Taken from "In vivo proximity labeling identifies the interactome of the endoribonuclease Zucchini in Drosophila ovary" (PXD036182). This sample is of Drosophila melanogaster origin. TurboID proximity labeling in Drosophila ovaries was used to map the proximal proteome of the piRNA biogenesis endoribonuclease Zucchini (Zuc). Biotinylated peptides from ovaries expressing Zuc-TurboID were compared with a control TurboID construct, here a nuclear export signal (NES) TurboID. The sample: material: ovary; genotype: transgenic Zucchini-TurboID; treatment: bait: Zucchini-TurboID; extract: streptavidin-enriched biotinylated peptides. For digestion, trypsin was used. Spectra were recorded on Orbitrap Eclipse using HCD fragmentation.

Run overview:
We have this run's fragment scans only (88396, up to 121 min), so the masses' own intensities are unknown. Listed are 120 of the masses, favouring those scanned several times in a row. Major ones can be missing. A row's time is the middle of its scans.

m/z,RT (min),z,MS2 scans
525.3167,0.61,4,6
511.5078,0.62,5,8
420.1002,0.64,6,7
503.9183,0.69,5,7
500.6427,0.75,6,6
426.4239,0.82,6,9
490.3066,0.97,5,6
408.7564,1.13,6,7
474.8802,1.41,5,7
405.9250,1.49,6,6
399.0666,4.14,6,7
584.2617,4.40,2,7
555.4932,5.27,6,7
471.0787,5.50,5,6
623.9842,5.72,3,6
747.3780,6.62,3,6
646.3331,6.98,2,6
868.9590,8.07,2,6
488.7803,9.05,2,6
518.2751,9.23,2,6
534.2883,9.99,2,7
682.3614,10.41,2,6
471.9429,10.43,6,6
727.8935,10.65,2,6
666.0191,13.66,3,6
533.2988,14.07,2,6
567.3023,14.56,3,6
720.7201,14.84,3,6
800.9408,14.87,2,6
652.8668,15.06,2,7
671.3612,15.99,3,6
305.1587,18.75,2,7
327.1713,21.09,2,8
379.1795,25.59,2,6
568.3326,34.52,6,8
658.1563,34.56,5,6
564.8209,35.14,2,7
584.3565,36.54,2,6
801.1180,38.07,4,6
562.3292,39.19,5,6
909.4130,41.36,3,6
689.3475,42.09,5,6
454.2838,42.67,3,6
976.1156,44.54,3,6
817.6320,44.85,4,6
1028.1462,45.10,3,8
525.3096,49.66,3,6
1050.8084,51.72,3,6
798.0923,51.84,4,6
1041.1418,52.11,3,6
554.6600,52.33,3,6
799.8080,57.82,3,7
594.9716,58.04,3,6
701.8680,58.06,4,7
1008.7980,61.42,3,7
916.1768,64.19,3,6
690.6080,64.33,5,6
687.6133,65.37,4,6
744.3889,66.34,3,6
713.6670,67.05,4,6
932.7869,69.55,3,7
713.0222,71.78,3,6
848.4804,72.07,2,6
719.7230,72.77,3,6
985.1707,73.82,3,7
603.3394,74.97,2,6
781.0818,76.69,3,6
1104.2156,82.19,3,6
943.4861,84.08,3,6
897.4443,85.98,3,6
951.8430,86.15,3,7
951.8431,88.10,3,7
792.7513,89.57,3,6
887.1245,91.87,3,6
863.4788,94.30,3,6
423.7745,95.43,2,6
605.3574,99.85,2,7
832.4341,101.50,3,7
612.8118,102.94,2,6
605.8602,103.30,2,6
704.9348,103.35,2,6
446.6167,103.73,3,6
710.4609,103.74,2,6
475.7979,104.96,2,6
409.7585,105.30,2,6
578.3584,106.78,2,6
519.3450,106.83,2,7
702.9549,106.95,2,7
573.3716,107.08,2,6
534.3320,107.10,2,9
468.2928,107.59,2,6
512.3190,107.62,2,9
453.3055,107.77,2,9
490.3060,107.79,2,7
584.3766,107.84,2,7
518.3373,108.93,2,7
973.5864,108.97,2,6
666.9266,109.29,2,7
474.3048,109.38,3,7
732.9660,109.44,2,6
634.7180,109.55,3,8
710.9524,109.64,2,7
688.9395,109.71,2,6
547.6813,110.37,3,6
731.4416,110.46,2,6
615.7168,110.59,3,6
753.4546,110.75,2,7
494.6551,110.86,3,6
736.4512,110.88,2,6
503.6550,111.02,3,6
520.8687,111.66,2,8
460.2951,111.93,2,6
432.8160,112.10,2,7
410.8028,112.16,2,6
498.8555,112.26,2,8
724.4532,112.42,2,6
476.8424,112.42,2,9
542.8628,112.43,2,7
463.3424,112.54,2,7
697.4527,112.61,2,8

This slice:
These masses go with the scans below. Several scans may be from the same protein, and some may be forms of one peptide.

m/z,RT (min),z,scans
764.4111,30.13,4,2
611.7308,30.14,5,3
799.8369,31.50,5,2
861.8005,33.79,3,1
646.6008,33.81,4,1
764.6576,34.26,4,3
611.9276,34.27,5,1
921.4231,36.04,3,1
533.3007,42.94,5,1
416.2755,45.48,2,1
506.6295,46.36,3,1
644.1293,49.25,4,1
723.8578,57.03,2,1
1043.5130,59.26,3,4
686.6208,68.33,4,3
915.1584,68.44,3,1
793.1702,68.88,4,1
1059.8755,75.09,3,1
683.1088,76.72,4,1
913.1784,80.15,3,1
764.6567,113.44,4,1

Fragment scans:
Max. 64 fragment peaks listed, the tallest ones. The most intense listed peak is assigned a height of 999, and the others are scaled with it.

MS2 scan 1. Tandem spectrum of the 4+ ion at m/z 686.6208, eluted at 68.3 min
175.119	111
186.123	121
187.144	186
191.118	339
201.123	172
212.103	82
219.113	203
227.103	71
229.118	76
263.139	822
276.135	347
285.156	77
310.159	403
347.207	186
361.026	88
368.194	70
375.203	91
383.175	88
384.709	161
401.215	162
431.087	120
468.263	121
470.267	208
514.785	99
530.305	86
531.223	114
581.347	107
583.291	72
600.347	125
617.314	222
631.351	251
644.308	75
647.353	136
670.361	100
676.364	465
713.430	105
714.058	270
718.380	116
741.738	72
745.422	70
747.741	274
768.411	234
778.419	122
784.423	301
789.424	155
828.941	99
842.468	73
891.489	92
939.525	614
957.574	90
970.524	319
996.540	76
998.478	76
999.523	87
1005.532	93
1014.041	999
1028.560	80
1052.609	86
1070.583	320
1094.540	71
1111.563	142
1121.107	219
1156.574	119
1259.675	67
Putative peptide: AFGVQTISGTGALRVAADFLHTQLNR
Certainty: near certain, 99%
From: Aspartate aminotransferase, cytoplasmic (Got1, Q8IHB4)
Matched peaks:
175.119,y1
191.118,a2
201.123,int IS
219.113,b2
276.135,b3
285.156,int GVQ
347.207,a4
375.203,b4
384.709,y6^2+
514.785,y8^2+
530.305,y4
631.351,y5
647.353,y18^3+
676.364,y19^3+
714.058,y20^3+
747.741,y21^3+
768.411,y6
891.489,y16^2+
970.524,y18^2+
1005.532,y19-17^2+
1014.041,y19^2+
1028.560,y8
1070.583,y20^2+
1121.107,y21^2+

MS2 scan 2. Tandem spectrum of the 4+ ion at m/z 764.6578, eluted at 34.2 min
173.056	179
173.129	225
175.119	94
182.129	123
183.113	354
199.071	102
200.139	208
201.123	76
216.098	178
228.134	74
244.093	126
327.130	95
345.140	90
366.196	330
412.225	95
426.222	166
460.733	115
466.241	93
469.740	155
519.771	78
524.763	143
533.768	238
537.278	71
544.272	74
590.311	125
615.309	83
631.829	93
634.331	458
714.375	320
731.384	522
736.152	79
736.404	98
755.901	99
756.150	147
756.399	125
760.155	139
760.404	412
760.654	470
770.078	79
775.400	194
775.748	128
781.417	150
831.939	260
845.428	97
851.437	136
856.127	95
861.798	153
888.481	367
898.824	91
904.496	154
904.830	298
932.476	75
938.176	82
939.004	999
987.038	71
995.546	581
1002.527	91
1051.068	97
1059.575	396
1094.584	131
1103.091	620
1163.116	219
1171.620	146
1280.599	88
Putative peptide: N[+0.9840]GATKAAVHSQLTLLIRGQYSNPPAYGAR
Certainty: near certain, 98%
From: Aspartate aminotransferase, cytoplasmic (Got1, Q8IHB4)
Matched peaks:
173.056,b2
175.119,y1
200.139,int KA
216.098,a3
244.093,b3
327.130,b4-18
345.140,b4
366.196,y7^2+
426.222,b9^2+
460.733,b10-18^2+
466.241,y4
469.740,b10^2+
524.763,b11-18^2+
533.768,b11^2+
537.278,y5
544.272,b6
590.311,b12^2+
615.309,b7
631.829,b13-18^2+
634.331,y6
714.375,b8
731.384,y7
760.155,p-18^4+
760.404,p-17^4+
760.654,p-17^4+ 13C
775.400,y14^2+
775.748,b22^3+
781.417,y21^3+
831.939,y15^2+
845.428,y8
851.437,b9
861.798,y24^3+
888.481,y16^2+
904.496,y25^3+
904.830,y25^3+ 13C
938.176,y26^3+
939.004,y17^2+
987.038,y18-17^2+
995.546,y18^2+
1051.068,y19-17^2+
1059.575,y19^2+
1094.584,y20-17^2+
1103.091,y20^2+
1163.116,b22^2+
1171.620,y21^2+
1280.599,y12

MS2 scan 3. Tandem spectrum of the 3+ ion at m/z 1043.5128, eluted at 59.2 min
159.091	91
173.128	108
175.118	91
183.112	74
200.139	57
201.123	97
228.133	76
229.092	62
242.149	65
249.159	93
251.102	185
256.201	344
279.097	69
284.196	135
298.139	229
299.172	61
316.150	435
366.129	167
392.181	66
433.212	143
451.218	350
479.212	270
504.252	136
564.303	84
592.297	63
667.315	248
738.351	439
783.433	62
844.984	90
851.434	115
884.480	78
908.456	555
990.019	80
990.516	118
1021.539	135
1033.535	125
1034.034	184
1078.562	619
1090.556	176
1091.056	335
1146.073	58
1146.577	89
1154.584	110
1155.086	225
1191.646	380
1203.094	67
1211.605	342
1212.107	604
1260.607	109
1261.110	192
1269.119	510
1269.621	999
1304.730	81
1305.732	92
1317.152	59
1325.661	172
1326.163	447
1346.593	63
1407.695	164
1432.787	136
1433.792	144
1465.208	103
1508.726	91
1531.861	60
Putative peptide: no confident match

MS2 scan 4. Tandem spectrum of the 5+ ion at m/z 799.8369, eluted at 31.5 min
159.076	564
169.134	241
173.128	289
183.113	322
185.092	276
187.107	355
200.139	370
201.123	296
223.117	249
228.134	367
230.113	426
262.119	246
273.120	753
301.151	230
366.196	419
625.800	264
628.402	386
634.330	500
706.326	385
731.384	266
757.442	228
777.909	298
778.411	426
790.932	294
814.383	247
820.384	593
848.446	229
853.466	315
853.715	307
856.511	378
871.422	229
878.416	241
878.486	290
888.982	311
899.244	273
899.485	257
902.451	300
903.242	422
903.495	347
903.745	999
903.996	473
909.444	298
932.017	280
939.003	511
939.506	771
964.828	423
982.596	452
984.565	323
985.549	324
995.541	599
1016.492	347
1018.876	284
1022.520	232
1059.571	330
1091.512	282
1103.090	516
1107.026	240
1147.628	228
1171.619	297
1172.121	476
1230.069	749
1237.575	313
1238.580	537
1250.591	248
Against scan 2, this peptide measures about 939.55 Da heavier. Shared peaks include that scan's y6, y7, y7^2+, y17^2+, y18^2+, y19^2+, y20^2+ and y21^2+. Shifted by that mass, divided by the ion's charge: that scan's b10^2+ to 939.506 (b19^2+ here).
Putative peptide: TGNLTVVQKNGATKAAVHSQLTLLIRGQYSNPPAYGAR
Certainty: very likely, 90%
From: Aspartate aminotransferase, cytoplasmic (Got1, Q8IHB4)
Matched peaks:
159.076,b2
230.113,int GAT
273.120,b3
366.196,y7^2+
634.330,y6
731.384,y7
939.003,y17^2+
939.506,b19^2+
995.541,y18^2+
1018.876,y29^3+
1059.571,y19^2+
1103.090,y20^2+
1171.619,y21^2+
1172.121,y21^2+ 13C

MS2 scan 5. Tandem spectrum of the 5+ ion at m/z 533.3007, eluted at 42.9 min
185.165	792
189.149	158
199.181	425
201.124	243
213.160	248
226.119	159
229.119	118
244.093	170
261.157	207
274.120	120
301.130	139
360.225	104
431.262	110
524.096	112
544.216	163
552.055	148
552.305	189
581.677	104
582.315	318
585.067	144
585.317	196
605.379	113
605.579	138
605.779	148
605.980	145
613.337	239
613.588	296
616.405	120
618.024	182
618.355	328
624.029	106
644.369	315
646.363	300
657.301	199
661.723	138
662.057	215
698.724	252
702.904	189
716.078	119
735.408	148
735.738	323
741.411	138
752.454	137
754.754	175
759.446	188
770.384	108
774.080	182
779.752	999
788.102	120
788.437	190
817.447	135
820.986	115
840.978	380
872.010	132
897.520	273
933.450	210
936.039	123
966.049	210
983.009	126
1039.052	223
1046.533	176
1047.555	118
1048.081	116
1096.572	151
Putative peptide: VLIDQYHIYLLKTGRISMSGLNK
Certainty: near certain, 99%
From: Aspartate aminotransferase, cytoplasmic (Got1, Q8IHB4)
Matched peaks:
185.165,a2
201.124,int IS
213.160,b2
229.119,int ID
244.093,int DQ
261.157,y2
301.130,int YH
431.262,y4
544.216,int DQYH
552.305,b5-17
582.315,y11^2+
644.369,y17^3+
646.363,y12^2+
698.724,y18^3+
702.904,y13^2+
741.411,y19^3+
759.446,y14^2+
779.752,y20^3+
817.447,y21^3+
840.978,y15^2+
897.520,y16^2+
966.049,y17^2+

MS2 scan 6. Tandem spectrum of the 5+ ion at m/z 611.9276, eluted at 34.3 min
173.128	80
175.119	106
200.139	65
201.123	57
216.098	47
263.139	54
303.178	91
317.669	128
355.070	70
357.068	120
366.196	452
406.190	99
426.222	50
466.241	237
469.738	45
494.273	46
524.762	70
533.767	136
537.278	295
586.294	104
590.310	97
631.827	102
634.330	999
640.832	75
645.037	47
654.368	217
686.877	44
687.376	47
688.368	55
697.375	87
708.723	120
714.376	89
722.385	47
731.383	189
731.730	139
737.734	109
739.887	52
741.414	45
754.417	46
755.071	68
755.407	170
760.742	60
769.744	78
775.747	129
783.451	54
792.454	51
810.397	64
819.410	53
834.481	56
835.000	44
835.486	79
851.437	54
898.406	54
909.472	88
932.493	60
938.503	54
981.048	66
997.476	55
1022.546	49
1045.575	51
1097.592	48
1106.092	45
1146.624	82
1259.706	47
The same neutral mass as scan 2, in a different charge state and at about the same time. Shared peaks include that scan's b12^2+, b22^3+, y1, y4, y5, y6, y7 and y7^2+.
Putative peptide: N[+0.9840]GATKAAVHSQLTLLIRGQYSNPPAYGAR
Certainty: very likely, 95%
From: Aspartate aminotransferase, cytoplasmic (Got1, Q8IHB4)
Matched peaks:
175.119,y1
200.139,int KA
216.098,a3
303.178,y3
317.669,y6^2+
366.196,y7^2+
426.222,b9^2+
466.241,y4
469.738,b10^2+
524.762,b11-18^2+
533.767,b11^2+
537.278,y5
590.310,b12^2+
631.827,b13-18^2+
634.330,y6
640.832,b13^2+
654.368,b19^3+
688.368,b14-18^2+
697.375,b14^2+
708.723,b20^3+
714.376,b8
731.383,y7
737.734,b21^3+
775.747,b22^3+
851.437,b9
981.048,b19^2+
1097.592,b21-17^2+
1106.092,b21^2+

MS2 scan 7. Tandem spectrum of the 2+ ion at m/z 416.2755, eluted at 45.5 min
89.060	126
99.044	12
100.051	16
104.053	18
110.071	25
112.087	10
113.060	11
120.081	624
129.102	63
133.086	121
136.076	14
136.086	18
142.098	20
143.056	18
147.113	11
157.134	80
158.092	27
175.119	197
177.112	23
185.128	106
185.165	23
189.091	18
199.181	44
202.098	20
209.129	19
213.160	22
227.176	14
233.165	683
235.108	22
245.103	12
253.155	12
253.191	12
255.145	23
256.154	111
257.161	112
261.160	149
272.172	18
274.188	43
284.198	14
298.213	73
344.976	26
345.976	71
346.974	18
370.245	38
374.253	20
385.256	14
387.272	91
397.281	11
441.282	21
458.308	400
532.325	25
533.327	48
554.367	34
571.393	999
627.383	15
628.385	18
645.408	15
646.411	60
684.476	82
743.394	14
Putative peptide: FIIAIVR
Certainty: near certain, 99%
From: Meiosis regulator and mRNA stability factor 1, isoform D (Marf1, Q7KWG9)
Matched peaks:
112.087,Imm-R-17
120.081,Imm-F
157.134,int IA-28
158.092,y1-17
175.119,y1
185.128,int IA
185.165,int IV-28
199.181,int II-28
213.160,int IV
227.176,int II
233.165,a2
257.161,y2-17
261.160,b2
274.188,y2
284.198,int AIV
298.213,int IIA
370.245,y3-17
387.272,y3
397.281,int IAIV
441.282,y4-17
458.308,y4
554.367,y5-17
571.393,y5
684.476,y6

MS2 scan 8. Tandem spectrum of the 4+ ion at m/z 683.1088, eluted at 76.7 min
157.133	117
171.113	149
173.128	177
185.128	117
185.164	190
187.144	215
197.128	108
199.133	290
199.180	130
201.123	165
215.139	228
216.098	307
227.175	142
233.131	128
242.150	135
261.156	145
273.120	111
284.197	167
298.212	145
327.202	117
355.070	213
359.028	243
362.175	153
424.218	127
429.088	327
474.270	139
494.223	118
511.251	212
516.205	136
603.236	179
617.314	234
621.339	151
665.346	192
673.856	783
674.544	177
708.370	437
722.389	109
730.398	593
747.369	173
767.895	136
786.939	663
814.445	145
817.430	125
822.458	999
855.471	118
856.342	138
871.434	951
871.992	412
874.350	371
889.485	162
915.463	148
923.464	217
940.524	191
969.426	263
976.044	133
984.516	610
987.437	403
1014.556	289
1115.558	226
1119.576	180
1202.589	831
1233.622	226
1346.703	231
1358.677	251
Putative peptide: SQGDQSVDGLVALILNTEHKLSYNK
Certainty: near certain, 99%
From: Exosome complex component RRP45 (Rrp45, Q8T4A9)
Matched peaks:
157.133,int AL-28
171.113,int GL
173.128,int LS-28
185.128,int AL
199.180,int LI-28
201.123,int LS
216.098,b2
227.175,int LI
261.156,y2
273.120,b3
284.197,int LVA
298.212,int ALI
424.218,y3
494.223,y4-17
511.251,y4
516.205,b5
603.236,b6
617.314,y10^2+
665.346,y11-17^2+
673.856,y11^2+
730.398,y12^2+
786.939,y13^2+
822.458,y14^2+
856.342,b9-18
871.992,y15^2+
874.350,b9
889.485,y7
969.426,b10-18
987.437,b10
1014.556,y18^2+
1119.576,y9
1233.622,y10
1346.703,y11

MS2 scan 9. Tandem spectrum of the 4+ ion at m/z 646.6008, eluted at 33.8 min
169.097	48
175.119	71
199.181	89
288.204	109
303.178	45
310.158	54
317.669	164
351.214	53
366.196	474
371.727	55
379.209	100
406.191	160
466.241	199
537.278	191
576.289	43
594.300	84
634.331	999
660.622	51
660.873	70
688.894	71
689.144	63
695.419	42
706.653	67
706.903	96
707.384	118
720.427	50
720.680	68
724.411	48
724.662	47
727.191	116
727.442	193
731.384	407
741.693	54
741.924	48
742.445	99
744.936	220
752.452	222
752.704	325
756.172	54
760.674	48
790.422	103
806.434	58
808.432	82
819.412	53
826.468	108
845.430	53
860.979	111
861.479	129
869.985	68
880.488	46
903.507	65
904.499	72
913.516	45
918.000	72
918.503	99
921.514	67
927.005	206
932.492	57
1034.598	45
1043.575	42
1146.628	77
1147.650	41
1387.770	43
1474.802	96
Compared with scan 4, this peptide measures about 1411.77 Da lighter. The peaks in common include that scan's y6, y7 and y7^2+.
Putative peptide: AAVHSQLTLLIRGQYSNPPAYGAR
Certainty: near certain, 99%
From: Aspartate aminotransferase, cytoplasmic (Got1, Q8IHB4)
Matched peaks:
169.097,int PA
175.119,y1
303.178,y3
317.669,y6^2+
351.214,a4
366.196,y7^2+
379.209,b4
466.241,b5
537.278,y5
576.289,b6-18
594.300,b6
634.331,y6
707.384,b7
731.384,y7
744.936,b14^2+
790.422,b8-18
808.432,b8
826.468,b15^2+
845.430,y8
860.979,b16-18^2+
861.479,b16-17^2+
869.985,b16^2+
903.507,b9-18
918.000,b17-18^2+
918.503,b17-18^2+ 13C
921.514,b9
927.005,b17^2+
1034.598,b10

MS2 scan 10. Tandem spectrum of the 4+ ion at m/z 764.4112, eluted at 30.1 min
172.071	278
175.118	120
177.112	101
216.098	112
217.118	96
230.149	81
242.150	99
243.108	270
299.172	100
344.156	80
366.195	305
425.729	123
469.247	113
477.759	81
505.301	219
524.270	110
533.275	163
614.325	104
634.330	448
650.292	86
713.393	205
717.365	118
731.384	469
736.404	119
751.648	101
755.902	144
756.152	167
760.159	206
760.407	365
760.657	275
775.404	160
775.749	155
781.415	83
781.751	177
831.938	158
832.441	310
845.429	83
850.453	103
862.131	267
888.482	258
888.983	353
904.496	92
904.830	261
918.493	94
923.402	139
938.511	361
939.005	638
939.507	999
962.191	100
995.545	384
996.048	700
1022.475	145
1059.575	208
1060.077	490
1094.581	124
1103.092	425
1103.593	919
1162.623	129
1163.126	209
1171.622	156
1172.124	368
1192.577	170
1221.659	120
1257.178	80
Compared with scan 6, this peptide measures about 0.99 Da lighter. Shared peaks include scan 6's y1, y6, y7 and y7^2+. Moved by the same mass, divided by the ion's charge: that scan's b8 to 713.393, b9 to 850.453, b9^2+ to 425.729, b10^2+ to 469.247, b11^2+ to 533.275.
Putative peptide: NGATKAAVHSQLTLLIRGQYSNPPAYGAR
Certainty: near certain, 99%
From: Aspartate aminotransferase, cytoplasmic (Got1, Q8IHB4)
Matched peaks:
172.071,b2
175.118,y1
216.098,int SQ
230.149,int TK
242.150,int QL
243.108,b3
344.156,b4
366.195,y7^2+
425.729,b9^2+
469.247,b10^2+
524.270,b11-18^2+
533.275,b11^2+
614.325,b7
634.330,y6
713.393,b8
731.384,y7
760.159,p-17^4+
760.407,p-17^4+ 13C
760.657,p-17^4+ 13C2
775.404,y14^2+
781.415,y21^3+
781.751,y21^3+ 13C
831.938,y15^2+
832.441,b9-18
845.429,y8
850.453,b9
888.482,y16^2+
888.983,y16^2+ 13C
904.496,y25^3+
904.830,y25^3+ 13C
939.005,y17^2+
939.507,y17^2+ 13C
995.545,y18^2+
996.048,y18^2+ 13C
1059.575,y19^2+
1060.077,y19^2+ 13C
1094.581,y20-17^2+
1103.092,y20^2+
1103.593,y20^2+ 13C
1162.623,b22^2+
1163.126,b22^2+ 13C
1171.622,y21^2+
1172.124,y21^2+ 13C

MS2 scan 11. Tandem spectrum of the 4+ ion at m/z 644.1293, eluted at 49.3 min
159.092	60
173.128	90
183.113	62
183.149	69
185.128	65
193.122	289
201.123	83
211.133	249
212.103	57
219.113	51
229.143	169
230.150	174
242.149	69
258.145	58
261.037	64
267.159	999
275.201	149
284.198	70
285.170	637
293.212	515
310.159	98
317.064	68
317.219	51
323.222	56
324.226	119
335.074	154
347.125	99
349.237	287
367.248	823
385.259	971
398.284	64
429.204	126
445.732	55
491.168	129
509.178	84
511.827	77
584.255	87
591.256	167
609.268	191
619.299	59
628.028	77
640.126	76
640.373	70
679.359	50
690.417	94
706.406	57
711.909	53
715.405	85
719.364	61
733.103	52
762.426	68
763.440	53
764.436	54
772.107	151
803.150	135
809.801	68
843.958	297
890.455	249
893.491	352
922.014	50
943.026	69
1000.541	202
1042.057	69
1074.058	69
Putative peptide: unassigned

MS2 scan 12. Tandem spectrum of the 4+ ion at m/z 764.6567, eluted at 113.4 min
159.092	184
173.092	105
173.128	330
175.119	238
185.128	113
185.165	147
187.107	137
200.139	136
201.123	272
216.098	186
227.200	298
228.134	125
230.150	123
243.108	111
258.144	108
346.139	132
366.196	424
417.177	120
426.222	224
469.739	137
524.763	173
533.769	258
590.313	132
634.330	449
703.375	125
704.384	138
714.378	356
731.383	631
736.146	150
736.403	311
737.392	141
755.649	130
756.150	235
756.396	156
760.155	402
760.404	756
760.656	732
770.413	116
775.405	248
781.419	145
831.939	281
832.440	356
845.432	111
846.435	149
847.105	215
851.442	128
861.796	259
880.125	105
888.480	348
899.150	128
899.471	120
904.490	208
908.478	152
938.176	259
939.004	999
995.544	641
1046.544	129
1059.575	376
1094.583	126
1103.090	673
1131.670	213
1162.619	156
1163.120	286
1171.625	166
Putative peptide: N[+0.9840]GATKAAVHSQLTLLIRGQYSNPPAYGAR
Certainty: toss-up, 45%
From: Aspartate aminotransferase, cytoplasmic (Got1, Q8IHB4), if the peptide is right
Matched peaks:
173.092,int AT
175.119,y1
200.139,int KA
216.098,a3
230.150,int TK
366.196,y7^2+
426.222,b9^2+
469.739,b10^2+
524.763,b11-18^2+
533.769,b11^2+
590.313,b12^2+
634.330,y6
714.378,b8
731.383,y7
760.155,p-18^4+
760.404,p-17^4+
760.656,p-17^4+ 13C
781.419,y21^3+
831.939,y15^2+
832.440,y15^2+ 13C
845.432,y8
851.442,b9
861.796,y24^3+
888.480,y16^2+
904.490,y25^3+
938.176,y26^3+
939.004,y17^2+
995.544,y18^2+
1059.575,y19^2+
1094.583,y20-17^2+
1103.090,y20^2+
1162.619,y21-18^2+
1163.120,b22^2+
1171.625,y21^2+

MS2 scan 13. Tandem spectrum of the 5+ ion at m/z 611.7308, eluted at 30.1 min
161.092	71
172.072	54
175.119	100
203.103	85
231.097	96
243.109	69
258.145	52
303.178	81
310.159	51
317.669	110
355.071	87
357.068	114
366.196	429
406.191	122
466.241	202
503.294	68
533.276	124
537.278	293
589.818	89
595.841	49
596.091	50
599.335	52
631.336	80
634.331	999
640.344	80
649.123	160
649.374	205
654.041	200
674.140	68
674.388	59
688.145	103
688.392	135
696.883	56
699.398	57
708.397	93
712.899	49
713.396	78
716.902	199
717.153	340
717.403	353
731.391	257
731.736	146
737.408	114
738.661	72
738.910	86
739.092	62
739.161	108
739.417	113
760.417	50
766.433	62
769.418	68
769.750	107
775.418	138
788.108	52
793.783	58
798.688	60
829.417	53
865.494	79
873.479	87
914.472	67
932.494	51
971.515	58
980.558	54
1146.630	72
The same neutral mass as scan 10, in a different charge state and at about the same time. Recurring here: that scan's b2, b3, b8, b11^2+, y1, y6, y7 and y7^2+.
Putative peptide: NGATKAAVHSQLTLLIRGQYSNPPAYGAR
Certainty: near certain, 99%
From: Aspartate aminotransferase, cytoplasmic (Got1, Q8IHB4)
Matched peaks:
172.072,b2
175.119,y1
243.109,b3
303.178,y3
317.669,y6^2+
366.196,y7^2+
466.241,y4
533.276,b11^2+
537.278,y5
589.818,b12^2+
631.336,b13-18^2+
634.331,y6
640.344,b13^2+
654.041,b19^3+
696.883,b14^2+
708.397,b20^3+
713.396,b8
731.391,y7
737.408,b21^3+
775.418,b22^3+
980.558,b19^2+

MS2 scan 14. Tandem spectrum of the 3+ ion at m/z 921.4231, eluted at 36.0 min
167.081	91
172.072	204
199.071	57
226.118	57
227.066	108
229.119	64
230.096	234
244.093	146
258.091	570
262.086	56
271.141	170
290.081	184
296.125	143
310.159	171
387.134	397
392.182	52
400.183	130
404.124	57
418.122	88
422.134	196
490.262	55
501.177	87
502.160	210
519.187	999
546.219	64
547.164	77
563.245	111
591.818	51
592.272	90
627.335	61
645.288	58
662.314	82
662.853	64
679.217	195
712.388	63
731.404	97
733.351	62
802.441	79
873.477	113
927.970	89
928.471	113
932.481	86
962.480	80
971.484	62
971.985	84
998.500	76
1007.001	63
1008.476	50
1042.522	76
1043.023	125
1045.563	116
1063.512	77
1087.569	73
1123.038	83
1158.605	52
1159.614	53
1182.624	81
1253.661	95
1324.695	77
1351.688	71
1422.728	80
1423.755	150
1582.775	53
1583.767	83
Putative peptide: GNVEYVAKAIHAAVTGSGESAAC[+57.0215]PC[+57.0215]EN
Certainty: near certain, 99%
From: Aspartate aminotransferase, cytoplasmic (Got1, Q8IHB4)
Matched peaks:
172.072,b2
229.119,int VE
230.096,int C[+57.0215]P-28
244.093,y2-18
258.091,int C[+57.0215]P
262.086,int C[+57.0215]E-28
271.141,b3
290.081,int C[+57.0215]E
387.134,int PC[+57.0215]E
392.182,int VEY
400.183,b4
404.124,y3-18
418.122,int C[+57.0215]PC[+57.0215]
422.134,y3
501.177,y4-18
502.160,y4-17
519.187,y4
546.219,b5-17
547.164,int C[+57.0215]PC[+57.0215]E
563.245,b5
591.818,b11^2+
627.335,b12^2+
645.288,b6-17
662.314,b6
662.853,b13^2+
679.217,y5
712.388,b14^2+
733.351,b7
927.970,b19^2+
928.471,b19^2+ 13C
932.481,b9
962.480,b20-18^2+
971.484,b20^2+
971.985,b20^2+ 13C
998.500,b21-17^2+
1007.001,b21^2+
1042.522,b22^2+
1043.023,b22^2+ 13C
1045.563,b10
1182.624,b11
1253.661,b12
1324.695,b13

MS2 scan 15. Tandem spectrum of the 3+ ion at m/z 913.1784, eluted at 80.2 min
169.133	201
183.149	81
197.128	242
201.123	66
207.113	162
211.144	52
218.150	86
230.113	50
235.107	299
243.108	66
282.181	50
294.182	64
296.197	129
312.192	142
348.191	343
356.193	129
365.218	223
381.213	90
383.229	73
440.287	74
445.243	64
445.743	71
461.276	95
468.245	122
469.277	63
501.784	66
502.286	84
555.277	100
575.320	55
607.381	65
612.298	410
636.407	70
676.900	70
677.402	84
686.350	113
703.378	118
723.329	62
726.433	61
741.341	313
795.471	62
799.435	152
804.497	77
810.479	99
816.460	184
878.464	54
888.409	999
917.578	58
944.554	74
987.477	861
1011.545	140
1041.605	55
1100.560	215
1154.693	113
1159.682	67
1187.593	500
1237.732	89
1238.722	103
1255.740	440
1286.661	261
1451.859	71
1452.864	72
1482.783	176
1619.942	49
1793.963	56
Putative peptide: SFLLNQLKPITPVVSLVFEGSSYAK
Certainty: near certain, 99%
From: Meiosis regulator and mRNA stability factor 1, isoform D (Marf1, Q7KWG9)
Matched peaks:
169.133,int PV-28
183.149,int PI-28
197.128,int PV
201.123,y2-17
207.113,a2
211.144,int PI
218.150,y2
235.107,b2
243.108,int NQ
294.182,int PIT-18
296.197,int PVV
312.192,int PIT
348.191,b3
356.193,int LNQ
381.213,y3
383.229,int PVVS
440.287,int KPIT
461.276,b4
468.245,y4
469.277,int LLNQ
555.277,y5
575.320,b5
607.381,int PITPVV
612.298,y6
676.900,b12^2+
677.402,b12^2+ 13C
686.350,b6-17
703.378,b6
723.329,y7-18
726.433,b13^2+
741.341,y7
799.435,b7-17
810.479,b15-18^2+
816.460,b7
888.409,y8
944.554,b8
987.477,y9
1041.605,b9
1100.560,y10
1154.693,b10
1187.593,y11
1237.732,b11-18
1238.722,b11-17
1255.740,b11
1286.661,y12
1451.859,b13
1452.864,b13 13C
1482.783,y14
1619.942,b15-18
1793.963,y17

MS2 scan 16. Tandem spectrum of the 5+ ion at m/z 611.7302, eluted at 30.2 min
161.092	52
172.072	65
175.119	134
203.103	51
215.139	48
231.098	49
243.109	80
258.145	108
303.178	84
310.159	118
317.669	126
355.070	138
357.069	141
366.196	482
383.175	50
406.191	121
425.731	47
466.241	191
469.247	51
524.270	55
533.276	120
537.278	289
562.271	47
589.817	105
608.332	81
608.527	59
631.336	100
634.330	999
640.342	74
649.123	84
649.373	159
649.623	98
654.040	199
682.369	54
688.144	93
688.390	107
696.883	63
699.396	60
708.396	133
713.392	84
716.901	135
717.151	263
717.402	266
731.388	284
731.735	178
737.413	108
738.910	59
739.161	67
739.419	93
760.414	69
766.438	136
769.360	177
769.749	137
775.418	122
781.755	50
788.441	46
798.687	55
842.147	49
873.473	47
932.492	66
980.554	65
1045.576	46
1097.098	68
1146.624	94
Same neutral mass as scan 10, in a different charge state and at about the same time. Recurring here: scan 10's b8, b9^2+, b10^2+, b11^2+, y1, y6, y7 and y7^2+.
Putative peptide: NGATKAAVHSQLTLLIRGQYSNPPAYGAR
Certainty: near certain, 99%
From: Aspartate aminotransferase, cytoplasmic (Got1, Q8IHB4)
Matched peaks:
172.072,b2
175.119,y1
215.139,int LT
243.109,b3
303.178,y3
317.669,y6^2+
366.196,y7^2+
425.731,b9^2+
466.241,y4
469.247,b10^2+
524.270,b11-18^2+
533.276,b11^2+
537.278,y5
589.817,b12^2+
631.336,b13-18^2+
634.330,y6
640.342,b13^2+
654.040,b19^3+
696.883,b14^2+
708.396,b20^3+
713.392,b8
731.388,y7
737.413,b21^3+
775.418,b22^3+
980.554,b19^2+
1097.098,b21-17^2+

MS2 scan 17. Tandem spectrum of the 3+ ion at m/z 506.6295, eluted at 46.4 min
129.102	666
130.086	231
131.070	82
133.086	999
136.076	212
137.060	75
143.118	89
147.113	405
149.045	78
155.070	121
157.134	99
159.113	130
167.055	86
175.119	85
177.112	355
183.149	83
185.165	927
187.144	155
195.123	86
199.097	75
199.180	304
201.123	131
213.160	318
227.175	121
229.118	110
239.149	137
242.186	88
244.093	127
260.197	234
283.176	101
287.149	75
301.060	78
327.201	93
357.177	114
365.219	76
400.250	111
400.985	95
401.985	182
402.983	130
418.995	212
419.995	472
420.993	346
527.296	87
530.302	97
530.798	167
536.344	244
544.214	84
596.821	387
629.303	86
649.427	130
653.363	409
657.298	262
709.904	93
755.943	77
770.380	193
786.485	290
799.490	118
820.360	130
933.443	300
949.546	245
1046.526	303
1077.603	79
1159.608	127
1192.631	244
Putative peptide: VLIDQYHIYLLK
Certainty: near certain, 99%
From: Aspartate aminotransferase, cytoplasmic (Got1, Q8IHB4)
Matched peaks:
129.102,y1-18
130.086,y1-17
136.076,Imm-Y
147.113,y1
185.165,a2
187.144,y3^2+
213.160,b2
242.186,y2-18
260.197,y2
357.177,int IDQ
527.296,int HIYL
530.798,y8-17^2+
536.344,y4
544.214,int DQYH
596.821,y9^2+
649.427,y5
653.363,y10^2+
709.904,y11^2+
786.485,y6
949.546,y7
1077.603,y8
1192.631,y9

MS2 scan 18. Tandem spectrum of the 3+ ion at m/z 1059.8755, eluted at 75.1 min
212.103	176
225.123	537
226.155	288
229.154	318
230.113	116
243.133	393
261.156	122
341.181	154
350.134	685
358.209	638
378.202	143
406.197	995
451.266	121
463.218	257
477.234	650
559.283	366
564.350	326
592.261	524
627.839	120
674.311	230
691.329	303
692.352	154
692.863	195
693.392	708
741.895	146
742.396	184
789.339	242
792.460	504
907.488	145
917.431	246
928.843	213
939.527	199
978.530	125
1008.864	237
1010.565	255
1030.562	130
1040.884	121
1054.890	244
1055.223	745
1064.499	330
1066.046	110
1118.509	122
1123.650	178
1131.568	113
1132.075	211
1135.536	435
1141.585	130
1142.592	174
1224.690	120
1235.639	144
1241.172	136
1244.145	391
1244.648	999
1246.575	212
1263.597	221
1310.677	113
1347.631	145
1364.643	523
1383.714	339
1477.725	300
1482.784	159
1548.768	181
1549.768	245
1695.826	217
Putative peptide: [+42.0106]-SIYADVPKGPAIEVFALTQAFKDDSNPNK
Certainty: near certain, 99%
From: Aspartate aminotransferase, cytoplasmic (Got1, Q8IHB4)
Matched peaks:
212.103,int NP
225.123,b2-18
226.155,int PK
230.113,int TQ
243.133,b2
261.156,y2
341.181,y3-17
350.134,int YAD
358.209,y3
378.202,a3
406.197,b3
451.266,int PKGPA
463.218,int IYAD
477.234,b4
559.283,y5
564.350,int PKGPAI
592.261,b5
627.839,b12^2+
674.311,y6
691.329,b6
741.895,b14^2+
742.396,b14^2+ 13C
789.339,y7
907.488,b17^2+
917.431,y8
1064.499,y9
1118.509,y10-17
1131.568,y21^2+
1132.075,y21^2+ 13C
1135.536,y10
1141.585,b11
1142.592,b11 13C
1235.639,y23-17^2+
1244.145,y23^2+
1244.648,y23^2+ 13C
1246.575,y11-17
1263.597,y11
1364.643,y12
1383.714,b13
1477.725,y13
1482.784,b14
1548.768,y14
1549.768,y14 13C
1695.826,y15

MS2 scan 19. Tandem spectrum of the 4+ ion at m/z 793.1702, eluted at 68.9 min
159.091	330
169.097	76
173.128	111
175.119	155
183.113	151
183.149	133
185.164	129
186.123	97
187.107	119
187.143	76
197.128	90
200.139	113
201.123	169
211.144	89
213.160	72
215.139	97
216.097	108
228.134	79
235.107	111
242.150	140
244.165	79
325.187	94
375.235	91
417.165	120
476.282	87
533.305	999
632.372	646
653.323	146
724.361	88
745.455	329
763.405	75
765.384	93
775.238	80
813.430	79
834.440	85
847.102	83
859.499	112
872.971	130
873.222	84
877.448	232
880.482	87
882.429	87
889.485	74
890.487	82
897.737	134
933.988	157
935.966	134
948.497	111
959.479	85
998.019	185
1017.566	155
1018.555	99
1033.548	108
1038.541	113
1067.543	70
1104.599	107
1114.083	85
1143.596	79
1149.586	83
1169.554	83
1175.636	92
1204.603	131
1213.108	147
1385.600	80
Putative peptide: VDGFGLFKERNFLTELQASGSQLVGTSLR
Certainty: very likely, 90%
From: Nuclear protein localization protein 4 homolog (Npl4, Q9VBP9)
Matched peaks:
173.128,int SL-28
175.119,y1
183.113,int SL-18
185.164,int LV-28
187.107,a2
187.143,int LT-28
197.128,int LT-18
201.123,int SL
213.160,int LV
215.139,int LT
216.097,int SQ
242.150,int LQ
375.235,y3
476.282,y4
533.305,y5
632.372,y6
745.455,y7
877.448,b15^2+
880.482,y17^2+
933.988,b16^2+
998.019,b17^2+
1017.566,y10
1104.599,y11
1175.636,y12
1204.603,b22-17^2+
1213.108,b22^2+

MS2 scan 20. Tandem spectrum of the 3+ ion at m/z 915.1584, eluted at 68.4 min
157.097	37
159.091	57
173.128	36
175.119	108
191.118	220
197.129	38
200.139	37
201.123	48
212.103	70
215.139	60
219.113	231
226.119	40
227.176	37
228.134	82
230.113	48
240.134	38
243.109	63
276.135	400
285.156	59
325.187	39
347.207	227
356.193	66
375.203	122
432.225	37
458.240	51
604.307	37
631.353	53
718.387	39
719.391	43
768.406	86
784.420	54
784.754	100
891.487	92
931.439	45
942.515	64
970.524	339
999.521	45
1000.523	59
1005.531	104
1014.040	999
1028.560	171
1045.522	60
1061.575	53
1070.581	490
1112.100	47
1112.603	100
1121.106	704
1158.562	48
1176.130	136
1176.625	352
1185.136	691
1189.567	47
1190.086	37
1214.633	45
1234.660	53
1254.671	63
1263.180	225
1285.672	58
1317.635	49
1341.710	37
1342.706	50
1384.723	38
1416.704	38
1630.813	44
The same neutral mass as scan 1, at another charge and at about the same time. Shared peaks include that scan's y5, y6, y8, y16^2+, y18^2+, y19^2+, y20^2+ and y21^2+.
Putative peptide: AFGVQTISGTGALRVAADFLHTQLNR
Certainty: near certain, 99%
From: Aspartate aminotransferase, cytoplasmic (Got1, Q8IHB4)
Matched peaks:
157.097,int GV
173.128,int IS-28
175.119,y1
191.118,a2
197.129,int TI-18
200.139,int VQ-28
201.123,int IS
212.103,int QT-18
215.139,int TI
219.113,b2
228.134,int VQ
230.113,int QT
276.135,b3
285.156,int GVQ
347.207,a4
356.193,int QLN
375.203,b4
432.225,int FGVQ
604.307,b6
631.353,y5
768.406,y6
891.487,y16^2+
970.524,y18^2+
1005.531,y19-17^2+
1014.040,y19^2+
1028.560,y8
1061.575,y20-18^2+
1070.581,y20^2+
1112.100,y21-18^2+
1112.603,y21-17^2+
1121.106,y21^2+
1176.130,y22-18^2+
1176.625,y22-17^2+
1185.136,y22^2+
1214.633,y10
1234.660,y23^2+
1254.671,y24-17^2+
1263.180,y24^2+
1285.672,y11
1342.706,b14-17
1384.723,y12

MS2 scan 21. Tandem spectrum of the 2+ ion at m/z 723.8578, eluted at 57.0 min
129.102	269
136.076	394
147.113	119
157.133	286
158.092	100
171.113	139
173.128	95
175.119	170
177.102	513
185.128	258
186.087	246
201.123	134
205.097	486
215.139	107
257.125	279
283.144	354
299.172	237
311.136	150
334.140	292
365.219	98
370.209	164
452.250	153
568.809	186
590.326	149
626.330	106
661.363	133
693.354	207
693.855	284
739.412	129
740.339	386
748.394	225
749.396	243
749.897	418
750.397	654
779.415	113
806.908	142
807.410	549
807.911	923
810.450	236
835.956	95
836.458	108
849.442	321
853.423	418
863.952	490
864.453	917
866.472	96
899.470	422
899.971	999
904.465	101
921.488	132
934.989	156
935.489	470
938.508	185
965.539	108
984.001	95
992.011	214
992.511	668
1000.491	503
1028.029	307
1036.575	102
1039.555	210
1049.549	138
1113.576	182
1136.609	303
Putative peptide: GFELFIC[+57.0215]QSFAK
Certainty: near certain, 99%
From: Aspartate aminotransferase, cytoplasmic (Got1, Q8IHB4)
Matched peaks:
129.102,y1-18
147.113,y1
177.102,a2
201.123,y2-17
205.097,b2
334.140,b3
365.219,y3
452.250,y4
740.339,y6
853.423,y7
1000.491,y8
1113.576,y9
Likely also present: TSLGQEDVRKSATALIVASLTSANSTIR, 4+, precursor 723.15. Ions: y1 175.119, y5 590.326, y6 661.363, y7 748.394, y8 849.442

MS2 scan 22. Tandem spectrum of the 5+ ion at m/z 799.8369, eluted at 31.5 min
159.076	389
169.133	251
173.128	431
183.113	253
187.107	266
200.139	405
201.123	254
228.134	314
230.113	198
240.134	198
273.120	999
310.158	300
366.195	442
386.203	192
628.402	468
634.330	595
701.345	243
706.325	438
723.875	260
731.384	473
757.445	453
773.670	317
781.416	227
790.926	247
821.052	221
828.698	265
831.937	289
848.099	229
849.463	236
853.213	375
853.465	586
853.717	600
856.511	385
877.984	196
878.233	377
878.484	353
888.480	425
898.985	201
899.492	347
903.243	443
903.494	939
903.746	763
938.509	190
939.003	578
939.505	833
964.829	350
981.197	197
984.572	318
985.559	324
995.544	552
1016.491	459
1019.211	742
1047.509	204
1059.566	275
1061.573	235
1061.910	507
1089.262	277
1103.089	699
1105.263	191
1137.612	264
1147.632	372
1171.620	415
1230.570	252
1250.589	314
The same precursor as scan 4 and at about the same time. Recurring here: that scan's y6, y7, y7^2+, y17^2+, y18^2+, y19^2+, y20^2+ and y21^2+.
Putative peptide: TGNLTVVQKNGATKAAVHSQLTLLIRGQYSNPPAYGAR
Certainty: very likely, 90%
From: Aspartate aminotransferase, cytoplasmic (Got1, Q8IHB4)
Matched peaks:
159.076,b2
230.113,int GAT
273.120,b3
366.195,y7^2+
386.203,b4
634.330,y6
731.384,y7
781.416,y21^3+
831.937,y15^2+
888.480,y16^2+
939.003,y17^2+
939.505,b19^2+
995.544,y18^2+
1059.566,y19^2+
1061.573,y30^3+
1061.910,y30^3+ 13C
1103.089,y20^2+
1171.620,y21^2+

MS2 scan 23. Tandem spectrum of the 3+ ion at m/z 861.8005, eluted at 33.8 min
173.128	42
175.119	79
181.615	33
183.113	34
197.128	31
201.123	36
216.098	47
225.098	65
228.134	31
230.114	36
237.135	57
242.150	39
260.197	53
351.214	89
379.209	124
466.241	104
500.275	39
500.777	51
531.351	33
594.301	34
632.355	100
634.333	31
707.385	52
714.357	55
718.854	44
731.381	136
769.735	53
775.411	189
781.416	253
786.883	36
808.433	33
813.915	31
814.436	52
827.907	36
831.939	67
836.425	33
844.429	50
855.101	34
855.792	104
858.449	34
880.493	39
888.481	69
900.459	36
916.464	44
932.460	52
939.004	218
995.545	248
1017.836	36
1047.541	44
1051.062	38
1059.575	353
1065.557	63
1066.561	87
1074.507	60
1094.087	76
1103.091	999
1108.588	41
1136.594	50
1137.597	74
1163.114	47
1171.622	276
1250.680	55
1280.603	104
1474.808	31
The same neutral mass as scan 9, in a different charge state and at about the same time. Shared peaks include scan 9's b4, b5, b6, b7, b8, y1, y6 and y7.
Putative peptide: AAVHSQLTLLIRGQYSNPPAYGAR
Certainty: near certain, 99%
From: Aspartate aminotransferase, cytoplasmic (Got1, Q8IHB4)
Matched peaks:
175.119,y1
216.098,int SQ
225.098,int HS
237.135,int VH
242.150,b3
351.214,a4
379.209,b4
466.241,b5
594.301,b6
634.333,y6
707.385,b7
714.357,y7-17
718.854,y13^2+
731.381,y7
781.416,y21^3+
808.433,b8
814.436,y22^3+
831.939,y15^2+
855.792,p-18^3+
888.481,y16^2+
932.460,y9
939.004,y17^2+
995.545,y18^2+
1051.062,b20-17^2+
1059.575,b20^2+
1094.087,y20-18^2+
1103.091,y20^2+
1163.114,y21-17^2+
1171.622,y21^2+
1280.603,y12

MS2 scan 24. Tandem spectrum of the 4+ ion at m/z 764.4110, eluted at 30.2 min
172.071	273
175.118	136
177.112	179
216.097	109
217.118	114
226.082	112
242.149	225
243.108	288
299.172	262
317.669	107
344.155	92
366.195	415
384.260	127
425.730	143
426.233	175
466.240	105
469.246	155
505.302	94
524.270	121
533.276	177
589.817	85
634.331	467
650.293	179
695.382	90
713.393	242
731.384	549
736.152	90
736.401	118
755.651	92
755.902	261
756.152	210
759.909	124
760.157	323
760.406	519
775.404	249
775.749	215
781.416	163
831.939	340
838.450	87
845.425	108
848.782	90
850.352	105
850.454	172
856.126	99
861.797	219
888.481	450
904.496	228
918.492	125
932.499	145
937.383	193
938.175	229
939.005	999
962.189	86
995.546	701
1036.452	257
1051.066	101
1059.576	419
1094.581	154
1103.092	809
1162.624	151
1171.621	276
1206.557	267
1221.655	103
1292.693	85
Same neutral mass as scan 16, at another charge and at about the same time. Recurring here: scan 16's b11^2+, b12^2+, y1, y4, y6, y6^2+, y7 and y7^2+.
Putative peptide: NGATKAAVHSQLTLLIRGQYSNPPAYGAR
Certainty: near certain, 99%
From: Aspartate aminotransferase, cytoplasmic (Got1, Q8IHB4)
Matched peaks:
172.071,b2
175.118,y1
216.097,int SQ
226.082,b3-17
242.149,int QL
243.108,b3
317.669,y6^2+
344.155,b4
366.195,y7^2+
425.730,b9^2+
466.240,y4
469.246,b10^2+
524.270,b11-18^2+
533.276,b11^2+
589.817,b12^2+
634.331,y6
695.382,b8-18
713.393,b8
731.384,y7
759.909,p-18^4+
760.157,p-17^4+
760.406,p-17^4+ 13C
775.404,y14^2+
781.416,y21^3+
831.939,y15^2+
845.425,y8
850.454,b9
861.797,y24^3+
888.481,y16^2+
904.496,y25^3+
938.175,y26^3+
939.005,y17^2+
995.546,y18^2+
1051.066,y19-17^2+
1059.576,y19^2+
1094.581,y20-17^2+
1103.092,y20^2+
1162.624,b22^2+
1171.621,y21^2+
1206.557,y11-17

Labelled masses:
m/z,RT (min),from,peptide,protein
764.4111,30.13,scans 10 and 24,NGATKAAVHSQLTLLIRGQYSNPPAYGAR,Got1
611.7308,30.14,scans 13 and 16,NGATKAAVHSQLTLLIRGQYSNPPAYGAR,Got1
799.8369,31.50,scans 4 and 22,TGNLTVVQKNGATKAAVHSQLTLLIRGQYSNPPAYGAR,Got1
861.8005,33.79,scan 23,AAVHSQLTLLIRGQYSNPPAYGAR,Got1
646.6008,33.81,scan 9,AAVHSQLTLLIRGQYSNPPAYGAR,Got1
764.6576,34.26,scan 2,N[+0.9840]GATKAAVHSQLTLLIRGQYSNPPAYGAR,Got1
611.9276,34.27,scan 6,N[+0.9840]GATKAAVHSQLTLLIRGQYSNPPAYGAR,Got1
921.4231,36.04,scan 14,GNVEYVAKAIHAAVTGSGESAAC[+57.0215]PC[+57.0215]EN,Got1
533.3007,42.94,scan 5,VLIDQYHIYLLKTGRISMSGLNK,Got1
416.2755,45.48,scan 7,FIIAIVR,Marf1
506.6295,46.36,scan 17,VLIDQYHIYLLK,Got1
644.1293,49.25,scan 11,unknown,-
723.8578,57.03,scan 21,GFELFIC[+57.0215]QSFAK,Got1
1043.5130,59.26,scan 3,unknown,-
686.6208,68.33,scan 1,AFGVQTISGTGALRVAADFLHTQLNR,Got1
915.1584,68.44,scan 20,AFGVQTISGTGALRVAADFLHTQLNR,Got1
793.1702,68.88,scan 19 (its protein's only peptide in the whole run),VDGFGLFKERNFLTELQASGSQLVGTSLR,Npl4 (rests on one peptide)
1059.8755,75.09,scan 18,[+42.0106]-SIYADVPKGPAIEVFALTQAFKDDSNPNK,Got1
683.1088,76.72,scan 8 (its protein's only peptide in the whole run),SQGDQSVDGLVALILNTEHKLSYNK,Rrp45 (rests on one peptide)
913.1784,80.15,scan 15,SFLLNQLKPITPVVSLVFEGSSYAK,Marf1
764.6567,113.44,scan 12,N[+0.9840]GATKAAVHSQLTLLIRGQYSNPPAYGAR (only a guess),"Got1, if the peptide is right"

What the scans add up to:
- Scans 1, 2, 4, 5, 6, 9, 10, 13, 14, 16, 17, 18, 20, 21, 22, 23 and 24: 9 peptides of Aspartate aminotransferase, cytoplasmic (Got1, Q8IHB4). These scans cover residues 34-62, 130-155, 272-283, 292-329 and 397-446 of its 448 residues. Scan 12 may belong here too.
- Scans 7 and 15: 2 peptides of Meiosis regulator and mRNA stability factor 1, isoform D (Marf1, Q7KWG9). These scans cover residues 275-299 and 967-973 of its 1305 residues.